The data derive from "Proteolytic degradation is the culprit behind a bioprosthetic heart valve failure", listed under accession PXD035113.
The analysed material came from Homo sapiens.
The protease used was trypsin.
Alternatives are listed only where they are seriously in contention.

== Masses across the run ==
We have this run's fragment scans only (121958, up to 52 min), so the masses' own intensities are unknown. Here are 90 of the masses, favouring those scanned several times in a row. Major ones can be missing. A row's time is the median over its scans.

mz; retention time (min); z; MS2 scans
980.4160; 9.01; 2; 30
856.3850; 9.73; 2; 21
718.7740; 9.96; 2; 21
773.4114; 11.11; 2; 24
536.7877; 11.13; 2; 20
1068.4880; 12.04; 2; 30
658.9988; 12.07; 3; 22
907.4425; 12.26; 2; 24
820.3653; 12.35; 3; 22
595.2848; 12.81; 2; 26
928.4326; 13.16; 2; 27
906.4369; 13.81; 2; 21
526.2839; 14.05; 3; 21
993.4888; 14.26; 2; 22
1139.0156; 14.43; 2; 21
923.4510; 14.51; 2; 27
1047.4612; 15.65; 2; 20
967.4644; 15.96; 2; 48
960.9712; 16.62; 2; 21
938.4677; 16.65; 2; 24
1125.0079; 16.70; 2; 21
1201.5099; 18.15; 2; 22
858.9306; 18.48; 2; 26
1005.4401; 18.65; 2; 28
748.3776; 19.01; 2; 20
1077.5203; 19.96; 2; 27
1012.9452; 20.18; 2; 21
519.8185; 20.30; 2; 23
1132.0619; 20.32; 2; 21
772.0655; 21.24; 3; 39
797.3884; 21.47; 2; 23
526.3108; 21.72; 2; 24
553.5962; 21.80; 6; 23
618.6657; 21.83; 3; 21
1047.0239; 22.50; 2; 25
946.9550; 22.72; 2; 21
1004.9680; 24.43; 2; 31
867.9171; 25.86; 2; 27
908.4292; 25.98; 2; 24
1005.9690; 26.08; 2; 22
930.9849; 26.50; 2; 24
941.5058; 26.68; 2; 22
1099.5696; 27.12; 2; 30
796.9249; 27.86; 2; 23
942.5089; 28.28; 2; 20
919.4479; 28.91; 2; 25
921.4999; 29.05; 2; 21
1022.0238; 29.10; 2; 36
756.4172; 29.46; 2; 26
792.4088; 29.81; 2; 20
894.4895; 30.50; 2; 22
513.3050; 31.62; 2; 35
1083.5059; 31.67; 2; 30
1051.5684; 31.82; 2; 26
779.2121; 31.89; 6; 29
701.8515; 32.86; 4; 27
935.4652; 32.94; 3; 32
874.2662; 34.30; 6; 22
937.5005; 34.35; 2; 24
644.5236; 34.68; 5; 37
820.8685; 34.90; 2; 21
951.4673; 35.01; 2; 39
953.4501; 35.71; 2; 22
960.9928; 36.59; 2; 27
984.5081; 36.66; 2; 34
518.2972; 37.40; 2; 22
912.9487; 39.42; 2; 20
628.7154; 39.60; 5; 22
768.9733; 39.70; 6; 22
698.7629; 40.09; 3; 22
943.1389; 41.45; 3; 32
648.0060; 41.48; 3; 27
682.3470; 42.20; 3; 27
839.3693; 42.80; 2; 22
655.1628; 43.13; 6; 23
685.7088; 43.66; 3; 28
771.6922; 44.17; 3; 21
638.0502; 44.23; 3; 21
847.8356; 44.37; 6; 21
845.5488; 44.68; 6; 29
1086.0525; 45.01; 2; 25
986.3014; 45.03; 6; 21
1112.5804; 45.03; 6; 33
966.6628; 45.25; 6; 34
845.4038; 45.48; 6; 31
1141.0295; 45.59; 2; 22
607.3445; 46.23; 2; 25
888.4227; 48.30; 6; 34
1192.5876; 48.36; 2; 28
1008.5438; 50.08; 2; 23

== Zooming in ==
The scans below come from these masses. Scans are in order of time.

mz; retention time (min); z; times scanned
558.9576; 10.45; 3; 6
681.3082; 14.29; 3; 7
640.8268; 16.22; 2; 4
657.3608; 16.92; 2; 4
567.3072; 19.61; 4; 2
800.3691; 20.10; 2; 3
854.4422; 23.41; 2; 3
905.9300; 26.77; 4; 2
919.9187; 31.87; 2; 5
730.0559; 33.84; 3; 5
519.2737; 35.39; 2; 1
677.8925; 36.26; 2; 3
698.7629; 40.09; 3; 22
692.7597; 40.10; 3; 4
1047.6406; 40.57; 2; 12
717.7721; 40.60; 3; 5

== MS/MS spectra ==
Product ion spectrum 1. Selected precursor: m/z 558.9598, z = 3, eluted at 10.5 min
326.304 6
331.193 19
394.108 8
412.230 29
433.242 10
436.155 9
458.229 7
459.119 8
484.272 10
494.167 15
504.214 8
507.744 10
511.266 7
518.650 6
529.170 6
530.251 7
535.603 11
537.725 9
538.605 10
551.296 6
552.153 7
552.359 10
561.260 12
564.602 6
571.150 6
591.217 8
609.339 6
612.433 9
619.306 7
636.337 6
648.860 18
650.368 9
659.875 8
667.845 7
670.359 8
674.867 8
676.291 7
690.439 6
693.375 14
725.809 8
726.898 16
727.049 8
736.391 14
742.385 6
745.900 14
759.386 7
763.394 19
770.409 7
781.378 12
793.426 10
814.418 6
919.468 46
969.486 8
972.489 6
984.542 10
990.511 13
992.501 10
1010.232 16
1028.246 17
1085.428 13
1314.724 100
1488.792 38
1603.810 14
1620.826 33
Suggested sequence: ADSSPVKAGVETTTPSK - firm, 99%
Marked peaks: y3 = 331.193 | y11-NH3++ = 551.296 | y12++ = 609.339 | y13-H2O++ = 648.860 | y15-NH3++ = 736.391 | y7 = 763.394 | y9 = 919.468 | y10-H2O = 972.489 | y10 = 990.511 | y13 = 1314.724 | y15 = 1488.792 | y16 = 1603.810

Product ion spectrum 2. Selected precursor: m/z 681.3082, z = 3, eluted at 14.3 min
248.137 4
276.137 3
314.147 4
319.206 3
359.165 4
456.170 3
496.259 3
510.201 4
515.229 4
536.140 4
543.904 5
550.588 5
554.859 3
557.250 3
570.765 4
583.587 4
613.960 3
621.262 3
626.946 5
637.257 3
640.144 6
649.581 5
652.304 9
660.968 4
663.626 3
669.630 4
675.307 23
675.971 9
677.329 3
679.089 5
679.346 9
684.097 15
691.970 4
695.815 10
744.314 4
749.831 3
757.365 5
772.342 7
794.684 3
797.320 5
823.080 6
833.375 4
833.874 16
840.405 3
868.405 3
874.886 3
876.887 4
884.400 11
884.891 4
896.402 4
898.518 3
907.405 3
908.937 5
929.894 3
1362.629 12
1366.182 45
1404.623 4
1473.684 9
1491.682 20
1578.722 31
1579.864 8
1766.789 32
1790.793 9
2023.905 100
Suggested sequence: QFTSSTSYNRGDSTFESK - good, 90%
Marked peaks: a2 = 248.137 | b2 = 276.137 | b3-H2O = 359.165 | y10++ = 570.765 | b6 = 652.304 | precursor-H2O+++ = 675.307 | y12++ = 695.815 | y15++ = 833.375 | y16-H2O++ = 874.886 | b8-H2O = 884.400 | y13-H2O = 1473.684 | y13 = 1491.682 | y14 = 1578.722 | y16 = 1766.789 | b16-H2O = 1790.793

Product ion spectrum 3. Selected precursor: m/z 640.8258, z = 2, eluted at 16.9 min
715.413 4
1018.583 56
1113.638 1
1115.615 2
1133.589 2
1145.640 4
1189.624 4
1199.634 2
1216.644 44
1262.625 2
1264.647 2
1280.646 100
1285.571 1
Suggested sequence: M(ox)N(deam)FRPGVLSSR - tentative, 45%; something unlisted - tentative, 55%
Marked peaks: y7 = 715.413 | y9 = 1018.583 | y10-H2O = 1115.615 | y10 = 1133.589 | precursor = 1280.646

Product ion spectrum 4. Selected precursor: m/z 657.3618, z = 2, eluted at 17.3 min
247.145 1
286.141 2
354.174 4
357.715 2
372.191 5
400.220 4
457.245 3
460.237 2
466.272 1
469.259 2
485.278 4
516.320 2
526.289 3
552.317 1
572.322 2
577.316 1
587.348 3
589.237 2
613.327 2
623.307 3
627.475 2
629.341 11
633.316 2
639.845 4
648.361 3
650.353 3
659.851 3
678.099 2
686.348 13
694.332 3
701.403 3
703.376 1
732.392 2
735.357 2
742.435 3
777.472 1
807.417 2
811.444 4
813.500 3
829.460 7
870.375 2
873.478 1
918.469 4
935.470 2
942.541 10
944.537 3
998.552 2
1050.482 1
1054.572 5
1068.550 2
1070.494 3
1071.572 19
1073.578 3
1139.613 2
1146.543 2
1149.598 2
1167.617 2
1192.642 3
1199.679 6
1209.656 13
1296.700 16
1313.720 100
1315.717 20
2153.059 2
Suggested sequence: NKEIQNAVNGVK - firm, 99%
Marked peaks: b3-H2O = 354.174 | b3 = 372.191 | y4-NH3 = 400.220 | b4 = 485.278 | y5 = 516.320 | y6 = 587.348 | b5 = 613.327 | precursor-H2O++ = 648.361 | y7 = 701.403 | y8 = 829.460 | y9 = 942.541 | y10-NH3 = 1054.572 | b10 = 1068.550 | y10 = 1071.572 | b11-H2O = 1149.598 | b11 = 1167.617 | y11 = 1199.679 | precursor = 1313.720

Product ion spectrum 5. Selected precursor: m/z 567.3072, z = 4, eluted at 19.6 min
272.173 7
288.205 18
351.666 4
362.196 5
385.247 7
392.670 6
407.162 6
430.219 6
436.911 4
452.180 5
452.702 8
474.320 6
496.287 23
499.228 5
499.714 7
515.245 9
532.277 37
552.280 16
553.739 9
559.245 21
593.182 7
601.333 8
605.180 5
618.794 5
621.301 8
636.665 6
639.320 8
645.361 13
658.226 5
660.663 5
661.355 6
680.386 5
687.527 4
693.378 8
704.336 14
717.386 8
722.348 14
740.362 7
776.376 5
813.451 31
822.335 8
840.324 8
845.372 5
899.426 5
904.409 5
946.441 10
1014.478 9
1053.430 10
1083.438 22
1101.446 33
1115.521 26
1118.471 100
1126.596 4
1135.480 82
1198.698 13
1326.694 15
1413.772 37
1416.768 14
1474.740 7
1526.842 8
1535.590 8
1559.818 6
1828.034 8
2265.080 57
Suggested sequence: ATEHLSTLSEKAK(cam)PALEDLR - speculative, 15%; ATEHLSTLSEK(cam)AKPALEDLR - speculative, 15%; ATEHLSTLSE(cam)KAKPALEDLR - speculative, 5%; something unlisted - fair, 65%
Marked peaks, taking the likeliest candidate: y2 = 288.205 | y4-NH3 = 515.245 | y4 = 532.277 | b5 = 552.280 | b6-H2O = 621.301 | b6 = 639.320 | y5 = 645.361 | b7-H2O = 722.348 | b7 = 740.362 | y7 = 813.451 | y12 = 1413.772 | y16 = 1828.034

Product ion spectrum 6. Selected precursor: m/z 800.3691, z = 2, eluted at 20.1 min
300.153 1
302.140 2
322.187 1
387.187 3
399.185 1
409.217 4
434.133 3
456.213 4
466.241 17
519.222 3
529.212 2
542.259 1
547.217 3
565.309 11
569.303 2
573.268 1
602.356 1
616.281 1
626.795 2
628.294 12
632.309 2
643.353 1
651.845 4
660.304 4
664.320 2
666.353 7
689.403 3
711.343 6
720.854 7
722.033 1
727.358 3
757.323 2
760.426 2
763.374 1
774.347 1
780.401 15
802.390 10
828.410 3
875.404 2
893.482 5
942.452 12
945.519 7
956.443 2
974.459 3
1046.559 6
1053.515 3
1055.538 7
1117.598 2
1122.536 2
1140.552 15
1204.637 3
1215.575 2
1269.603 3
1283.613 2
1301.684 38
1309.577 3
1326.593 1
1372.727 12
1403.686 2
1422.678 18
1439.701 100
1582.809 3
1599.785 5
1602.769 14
Suggested sequence: LGESC(cam)INTVGSFRC(cam) - good, 85%; something unlisted - speculative, 15%
Marked peaks: b3 = 300.153 | b4 = 387.187 | a5 = 519.222 | b5-H2O = 529.212 | b5 = 547.217 | a6 = 632.309 | b6 = 660.304 | b13++ = 711.343 | b7-NH3 = 757.323 | b7 = 774.347 | b8 = 875.404 | b9-H2O = 956.443 | b9 = 974.459 | y9 = 1053.515 | b13-H2O = 1403.686

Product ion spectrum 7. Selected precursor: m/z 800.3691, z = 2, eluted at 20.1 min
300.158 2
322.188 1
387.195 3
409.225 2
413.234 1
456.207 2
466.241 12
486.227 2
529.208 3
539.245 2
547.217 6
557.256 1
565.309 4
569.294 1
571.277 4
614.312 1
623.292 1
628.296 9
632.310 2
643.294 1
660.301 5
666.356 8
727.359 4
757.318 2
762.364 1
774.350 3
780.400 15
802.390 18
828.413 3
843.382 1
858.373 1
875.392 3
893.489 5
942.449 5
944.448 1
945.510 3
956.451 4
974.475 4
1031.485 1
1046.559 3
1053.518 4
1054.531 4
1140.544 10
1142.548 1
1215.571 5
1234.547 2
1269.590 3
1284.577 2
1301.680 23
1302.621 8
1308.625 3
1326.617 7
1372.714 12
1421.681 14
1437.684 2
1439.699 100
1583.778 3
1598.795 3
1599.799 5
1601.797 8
Same precursor as scan 6 and at about the same time. Recurring here: that scan's b3, b4, b5, b6, b7, b8, b9 and y9.
Suggested sequence: LGESC(cam)INTVGSFRC(cam) - good, 90%
Marked peaks: b3 = 300.158 | b4 = 387.195 | b5-H2O = 529.208 | b5 = 547.217 | a6 = 632.310 | b6 = 660.301 | b7-NH3 = 757.318 | b7 = 774.350 | b8-NH3 = 858.373 | b8 = 875.392 | b9-H2O = 956.451 | b9 = 974.475 | b10 = 1031.485 | y9 = 1053.518 | b13 = 1421.681

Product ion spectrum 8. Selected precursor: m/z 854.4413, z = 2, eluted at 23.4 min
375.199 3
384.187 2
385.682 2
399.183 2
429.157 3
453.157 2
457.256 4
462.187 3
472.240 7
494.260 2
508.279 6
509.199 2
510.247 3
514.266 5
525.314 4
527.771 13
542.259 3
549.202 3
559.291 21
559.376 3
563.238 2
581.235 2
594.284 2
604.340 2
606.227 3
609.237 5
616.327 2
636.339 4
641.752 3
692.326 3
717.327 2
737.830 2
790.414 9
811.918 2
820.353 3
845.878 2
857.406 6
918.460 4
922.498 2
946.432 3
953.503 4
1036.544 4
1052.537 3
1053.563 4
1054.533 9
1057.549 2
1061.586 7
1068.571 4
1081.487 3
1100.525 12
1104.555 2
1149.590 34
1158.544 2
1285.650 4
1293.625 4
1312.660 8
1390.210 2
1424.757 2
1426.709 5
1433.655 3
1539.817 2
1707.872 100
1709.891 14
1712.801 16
Suggested sequence: PALNYPVYGETTQVR - good, 85%; something unlisted - speculative, 15%
Marked peaks: b5-NH3 = 542.259 | b5 = 559.291 | y5 = 604.340 | y7 = 790.414 | b8 = 918.460 | y9 = 1052.537 | b10 = 1104.555 | y10 = 1149.590 | y11 = 1312.660 | y12 = 1426.709 | y13 = 1539.817 | precursor = 1707.872

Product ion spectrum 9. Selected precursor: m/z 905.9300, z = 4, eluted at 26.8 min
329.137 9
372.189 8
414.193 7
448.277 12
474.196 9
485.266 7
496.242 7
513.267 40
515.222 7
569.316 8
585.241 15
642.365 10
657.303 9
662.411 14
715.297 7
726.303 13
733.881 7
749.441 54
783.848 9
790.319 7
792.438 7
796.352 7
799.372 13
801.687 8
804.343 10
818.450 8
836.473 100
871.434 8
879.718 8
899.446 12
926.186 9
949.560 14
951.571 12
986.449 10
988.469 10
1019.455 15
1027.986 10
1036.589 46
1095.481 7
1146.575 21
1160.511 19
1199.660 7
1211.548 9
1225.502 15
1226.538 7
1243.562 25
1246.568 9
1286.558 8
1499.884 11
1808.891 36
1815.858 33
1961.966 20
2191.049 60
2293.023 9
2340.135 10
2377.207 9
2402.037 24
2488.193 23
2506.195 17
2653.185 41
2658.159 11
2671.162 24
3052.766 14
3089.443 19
Suggested sequence: VDNALQSGNSQESVTEQDSKDSTYSLSSTLTLSK selected as M+1 - fair, 75%; something unlisted - speculative, 25%
Marked peaks: y4 = 448.277 | b5-NH3 = 496.242 | b5 = 513.267 | y6 = 662.411 | y7 = 749.441 | y8-H2O = 818.450 | y8 = 836.473 | y9 = 949.560 | b10 = 986.449 | y10 = 1036.589 | b22++ = 1160.511 | y11 = 1199.660 | b12-NH3 = 1226.538 | b12 = 1243.562 | y17-NH3 = 1815.858 | y20 = 2191.049 | y22 = 2377.207 | y23-H2O = 2488.193 | y23 = 2506.195 | b25-H2O = 2653.185 | b25 = 2671.162 | y29-H2O = 3089.443

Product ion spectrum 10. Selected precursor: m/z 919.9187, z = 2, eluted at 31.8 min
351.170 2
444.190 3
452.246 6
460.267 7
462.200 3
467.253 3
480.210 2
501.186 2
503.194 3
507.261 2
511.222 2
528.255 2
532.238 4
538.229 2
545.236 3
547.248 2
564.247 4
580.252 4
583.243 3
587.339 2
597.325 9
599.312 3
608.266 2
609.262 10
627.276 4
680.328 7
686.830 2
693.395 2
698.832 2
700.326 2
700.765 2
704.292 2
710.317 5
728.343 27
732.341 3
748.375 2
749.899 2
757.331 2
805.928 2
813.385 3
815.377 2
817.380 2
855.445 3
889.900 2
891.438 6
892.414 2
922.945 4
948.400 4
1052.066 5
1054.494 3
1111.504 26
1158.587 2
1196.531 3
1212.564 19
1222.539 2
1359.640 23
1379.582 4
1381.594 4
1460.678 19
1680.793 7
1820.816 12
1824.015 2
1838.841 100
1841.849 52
Suggested sequence: ASGYTFTGYYMHWVR - firm, 99%
Marked peaks: y3 = 460.267 | b5-H2O = 462.200 | b5 = 480.210 | y4 = 597.325 | b6-H2O = 609.262 | b6 = 627.276 | y10++ = 680.328 | b7-H2O = 710.317 | y6 = 891.438 | b9 = 948.400 | y7 = 1054.494 | y8 = 1111.504 | y9 = 1212.564 | y10 = 1359.640 | b12 = 1379.582 | y11 = 1460.678 | y13 = 1680.793 | precursor = 1838.841

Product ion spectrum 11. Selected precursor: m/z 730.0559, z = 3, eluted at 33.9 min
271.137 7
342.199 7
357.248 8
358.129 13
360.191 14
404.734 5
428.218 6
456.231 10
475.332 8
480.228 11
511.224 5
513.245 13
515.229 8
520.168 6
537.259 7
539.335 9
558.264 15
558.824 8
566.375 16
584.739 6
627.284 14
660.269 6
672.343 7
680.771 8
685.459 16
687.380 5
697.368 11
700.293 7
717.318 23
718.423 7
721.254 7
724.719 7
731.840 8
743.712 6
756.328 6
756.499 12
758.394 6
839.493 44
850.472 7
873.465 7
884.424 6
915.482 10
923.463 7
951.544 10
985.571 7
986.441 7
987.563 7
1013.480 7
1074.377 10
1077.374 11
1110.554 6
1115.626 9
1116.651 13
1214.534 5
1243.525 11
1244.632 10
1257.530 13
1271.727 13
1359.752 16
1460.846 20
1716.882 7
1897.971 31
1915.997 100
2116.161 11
Suggested sequence: (+26)-VFSNGADLSGVTEEAPLKLSK - speculative, 35%; something unlisted - fair, 65%
Marked peaks: b3 = 360.191 | b4-H2O = 456.231 | b5-H2O = 513.245 | y6 = 685.459 | b7-NH3 = 700.293 | b7 = 717.318 | y7 = 756.499 | y10 = 1115.626 | y12 = 1271.727 | y19-H2O = 1897.971 | y19 = 1915.997

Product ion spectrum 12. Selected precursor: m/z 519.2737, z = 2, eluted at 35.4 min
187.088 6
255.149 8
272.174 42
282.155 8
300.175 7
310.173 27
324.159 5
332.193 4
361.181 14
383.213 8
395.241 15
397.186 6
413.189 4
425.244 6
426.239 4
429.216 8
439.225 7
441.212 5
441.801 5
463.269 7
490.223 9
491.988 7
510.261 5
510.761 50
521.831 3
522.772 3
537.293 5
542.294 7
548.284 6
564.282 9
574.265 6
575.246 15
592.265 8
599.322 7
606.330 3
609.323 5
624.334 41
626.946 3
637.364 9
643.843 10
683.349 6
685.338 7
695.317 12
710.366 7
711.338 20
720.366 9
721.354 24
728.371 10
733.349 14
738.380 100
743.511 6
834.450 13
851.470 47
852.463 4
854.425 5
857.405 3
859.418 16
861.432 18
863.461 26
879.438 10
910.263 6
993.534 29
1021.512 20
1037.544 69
Suggested sequence: WLNGKEYK - firm, 98%
Marked peaks: a2 = 272.174 | b2-H2O = 282.155 | b2 = 300.175 | y2 = 310.173 | y6-NH3++ = 361.181 | b3-NH3 = 397.186 | y7++ = 426.239 | y3 = 439.225 | precursor-H2O++ = 510.261 | precursor-NH3++ = 510.761 | b5 = 599.322 | y5-H2O = 606.330 | y5 = 624.334 | b6-H2O = 710.366 | b6-NH3 = 711.338 | y6-H2O = 720.366 | y6-NH3 = 721.354 | b6 = 728.371 | y6 = 738.380 | y7-NH3 = 834.450 | y7 = 851.470 | precursor = 1037.544

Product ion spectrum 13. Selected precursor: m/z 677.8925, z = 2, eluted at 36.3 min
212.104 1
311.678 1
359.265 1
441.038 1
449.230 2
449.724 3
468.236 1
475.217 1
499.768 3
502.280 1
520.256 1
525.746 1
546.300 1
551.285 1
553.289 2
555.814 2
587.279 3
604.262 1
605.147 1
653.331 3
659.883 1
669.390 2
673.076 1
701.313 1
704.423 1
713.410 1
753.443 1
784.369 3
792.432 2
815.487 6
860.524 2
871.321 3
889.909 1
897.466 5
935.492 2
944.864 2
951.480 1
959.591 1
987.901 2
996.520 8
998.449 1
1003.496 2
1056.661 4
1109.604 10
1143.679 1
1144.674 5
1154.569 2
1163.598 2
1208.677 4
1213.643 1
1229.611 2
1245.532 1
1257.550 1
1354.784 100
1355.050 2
Suggested sequence: QT(-h2o)SPVSAMLVLVK - fair, 80%; QTS(-h2o)PVSAMLVLVK - speculative, 5%
Marked peaks, taking the likeliest candidate: b2 = 212.104 | y3 = 359.265 | b7 = 653.331 | precursor-NH3++ = 669.390 | b8 = 784.369 | y8 = 860.524 | b9 = 897.466 | y9 = 959.591 | b10 = 996.520 | y10 = 1056.661 | b11 = 1109.604 | y11 = 1143.679 | b12 = 1208.677 | precursor = 1354.784

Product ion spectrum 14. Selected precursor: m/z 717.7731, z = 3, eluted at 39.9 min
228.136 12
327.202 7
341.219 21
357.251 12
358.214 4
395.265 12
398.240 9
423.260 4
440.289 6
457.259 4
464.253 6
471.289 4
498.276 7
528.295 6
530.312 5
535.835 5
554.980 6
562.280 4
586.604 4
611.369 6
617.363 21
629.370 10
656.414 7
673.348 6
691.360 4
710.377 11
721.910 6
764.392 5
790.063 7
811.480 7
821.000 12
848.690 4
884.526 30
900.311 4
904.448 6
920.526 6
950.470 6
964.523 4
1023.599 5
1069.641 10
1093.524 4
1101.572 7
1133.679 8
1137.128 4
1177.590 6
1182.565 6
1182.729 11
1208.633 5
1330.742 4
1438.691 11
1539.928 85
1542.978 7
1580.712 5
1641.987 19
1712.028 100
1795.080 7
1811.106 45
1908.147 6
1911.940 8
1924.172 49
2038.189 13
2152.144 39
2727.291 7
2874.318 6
Suggested sequence: LNLVATPLFLK(cam)PGIPYPIK - good, 90%
Marked peaks: b2 = 228.136 | NLV internal = 327.202 | b3 = 341.219 | y3 = 357.251 | PLF internal = 358.214 | NLVA internal = 398.240 | b4-NH3 = 423.260 | b4 = 440.289 | y5 = 617.363 | PLFLK(cam) internal = 656.414 | y14++ = 821.000 | y8 = 884.526 | y9 = 1069.641 | y10 = 1182.729 | y13 = 1539.928 | y15 = 1712.028 | b16 = 1795.080 | y16 = 1811.106 | y17 = 1924.172 | y18 = 2038.189

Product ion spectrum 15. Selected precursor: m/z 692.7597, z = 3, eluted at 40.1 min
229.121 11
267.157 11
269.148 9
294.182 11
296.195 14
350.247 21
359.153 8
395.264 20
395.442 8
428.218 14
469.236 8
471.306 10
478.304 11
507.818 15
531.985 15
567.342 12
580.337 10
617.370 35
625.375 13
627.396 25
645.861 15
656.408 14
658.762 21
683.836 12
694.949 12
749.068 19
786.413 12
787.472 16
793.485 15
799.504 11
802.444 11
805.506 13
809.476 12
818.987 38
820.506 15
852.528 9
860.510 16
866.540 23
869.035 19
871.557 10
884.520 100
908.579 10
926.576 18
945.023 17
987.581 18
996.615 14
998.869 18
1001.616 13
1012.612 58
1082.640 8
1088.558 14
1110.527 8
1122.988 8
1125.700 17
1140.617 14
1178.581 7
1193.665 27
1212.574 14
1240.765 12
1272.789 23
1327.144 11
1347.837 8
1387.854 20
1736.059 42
Against scan 14, the neutral mass is about 75.04 Da lighter. Recurring here: scan 14's y5 and y8. Moved by the same mass: scan 14's y16 to 1736.059.
Suggested sequence: LNLVAT(-h2o)PLFLKPGIPYPIK - good, 85%; something unlisted - speculative, 15%
Marked peaks: T(-h2o)PL internal = 294.182 | y5 = 617.370 | y7 = 787.472 | y15++ = 818.987 | b16++ = 860.510 | y8 = 884.520 | y9 = 1012.612 | y10 = 1125.700 | y11 = 1272.789 | y16 = 1736.059

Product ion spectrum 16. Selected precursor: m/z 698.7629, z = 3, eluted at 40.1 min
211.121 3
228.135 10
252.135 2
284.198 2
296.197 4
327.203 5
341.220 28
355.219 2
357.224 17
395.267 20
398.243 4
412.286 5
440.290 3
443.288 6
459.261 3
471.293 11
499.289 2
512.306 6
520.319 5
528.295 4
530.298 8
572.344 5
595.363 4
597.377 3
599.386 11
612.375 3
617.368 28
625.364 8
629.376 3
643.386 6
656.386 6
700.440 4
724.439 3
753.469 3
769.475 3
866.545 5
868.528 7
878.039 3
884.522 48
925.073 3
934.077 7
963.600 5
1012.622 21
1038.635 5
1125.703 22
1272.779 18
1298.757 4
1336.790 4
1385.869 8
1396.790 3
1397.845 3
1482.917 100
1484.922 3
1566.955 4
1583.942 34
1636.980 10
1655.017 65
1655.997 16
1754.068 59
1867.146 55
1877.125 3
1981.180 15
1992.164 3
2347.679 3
Compared with scan 14, this peptide measures about 57.03 Da lighter. Recurring here: scan 14's b2, b3, b4, y5 and y8. Shifted by that mass: that scan's y9 to 1012.622, y10 to 1125.703, y13 to 1482.917, y15 to 1655.017, y16 to 1754.068.
Suggested sequence: LNLVATPLFLKPGIPYPIK - firm, 99%
Marked peaks: b2 = 228.135 | LVA internal = 284.198 | NLV internal = 327.203 | b3 = 341.220 | NLVA internal = 398.243 | b4 = 440.290 | TPLF internal = 459.261 | y4 = 520.319 | b11-NH3++ = 597.377 | b6 = 612.375 | y5 = 617.368 | y16-H2O++ = 868.528 | y8 = 884.522 | y17-H2O++ = 925.073 | y17++ = 934.077 | y9 = 1012.622 | y10 = 1125.703 | y11 = 1272.779 | y12 = 1385.869 | y13 = 1482.917 | y14-NH3 = 1566.955 | y14 = 1583.942 | y15-H2O = 1636.980 | y15 = 1655.017 | y16 = 1754.068 | y17 = 1867.146 | y18 = 1981.180

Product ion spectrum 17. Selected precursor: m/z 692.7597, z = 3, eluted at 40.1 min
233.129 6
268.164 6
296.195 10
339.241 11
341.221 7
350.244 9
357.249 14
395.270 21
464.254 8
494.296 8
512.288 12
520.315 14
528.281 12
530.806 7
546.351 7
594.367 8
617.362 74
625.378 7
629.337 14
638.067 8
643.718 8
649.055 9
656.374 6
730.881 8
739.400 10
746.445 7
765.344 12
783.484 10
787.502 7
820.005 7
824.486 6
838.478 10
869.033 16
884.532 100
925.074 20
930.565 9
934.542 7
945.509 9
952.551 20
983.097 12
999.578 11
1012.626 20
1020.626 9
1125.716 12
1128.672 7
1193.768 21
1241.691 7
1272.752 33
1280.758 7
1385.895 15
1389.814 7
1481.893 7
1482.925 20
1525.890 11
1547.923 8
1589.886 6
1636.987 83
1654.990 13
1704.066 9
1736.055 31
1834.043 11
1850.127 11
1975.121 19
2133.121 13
The same precursor as scan 15 and at about the same time. Recurring here: scan 15's y5, y8, y9, y10 and y16.
Suggested sequence: LNLVAT(-h2o)PLFLKPGIPYPIK - good, 90%
Marked peaks: y3-H2O = 339.241 | b3 = 341.221 | y3 = 357.249 | b5-NH3 = 494.296 | y4 = 520.315 | PGIPY internal = 528.281 | b6 = 594.367 | y5 = 617.362 | y14++ = 783.484 | y8 = 884.532 | y17++ = 925.074 | b9-NH3 = 934.542 | y9 = 1012.626 | y10 = 1125.716 | y11 = 1272.752 | y13 = 1482.925 | y14-H2O = 1547.923 | y15 = 1636.987 | y16 = 1736.055

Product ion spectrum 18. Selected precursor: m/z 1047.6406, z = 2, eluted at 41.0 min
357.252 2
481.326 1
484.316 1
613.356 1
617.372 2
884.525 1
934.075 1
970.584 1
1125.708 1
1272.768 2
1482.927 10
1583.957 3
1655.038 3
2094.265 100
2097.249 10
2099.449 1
Same neutral mass as scan 16, at another charge. Recurring here: scan 16's y5, y8, y10, y11, y13, y14 and y17++.
Suggested sequence: LNLVATPLFLKPGIPYPIK - good, 90%
Marked peaks: y3 = 357.252 | y5 = 617.372 | y8 = 884.525 | y17++ = 934.075 | y10 = 1125.708 | y11 = 1272.768 | y13 = 1482.927 | y14 = 1583.957 | precursor = 2094.265

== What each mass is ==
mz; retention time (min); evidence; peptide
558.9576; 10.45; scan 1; ADSSPVKAGVETTTPSK
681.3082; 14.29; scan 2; QFTSSTSYNRGDSTFESK
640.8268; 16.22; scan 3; M(ox)N(deam)FRPGVLSSR (only a guess)
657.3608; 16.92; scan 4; NKEIQNAVNGVK
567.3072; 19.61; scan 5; ATEHLSTLSEKAK(cam)PALEDLR (only a guess)
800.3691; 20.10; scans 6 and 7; LGESC(cam)INTVGSFRC(cam)
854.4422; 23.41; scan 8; PALNYPVYGETTQVR
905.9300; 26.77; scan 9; VDNALQSGNSQESVTEQDSKDSTYSLSSTLTLSK selected as M+1 (uncertain)
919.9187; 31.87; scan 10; ASGYTFTGYYMHWVR
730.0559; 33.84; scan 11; (+26)-VFSNGADLSGVTEEAPLKLSK (only a guess)
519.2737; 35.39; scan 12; WLNGKEYK
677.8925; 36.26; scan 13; QT(-h2o)SPVSAMLVLVK (site uncertain)
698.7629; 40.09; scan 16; LNLVATPLFLKPGIPYPIK
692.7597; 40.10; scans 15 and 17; LNLVAT(-h2o)PLFLKPGIPYPIK
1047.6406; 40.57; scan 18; LNLVATPLFLKPGIPYPIK
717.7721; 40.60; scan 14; LNLVATPLFLK(cam)PGIPYPIK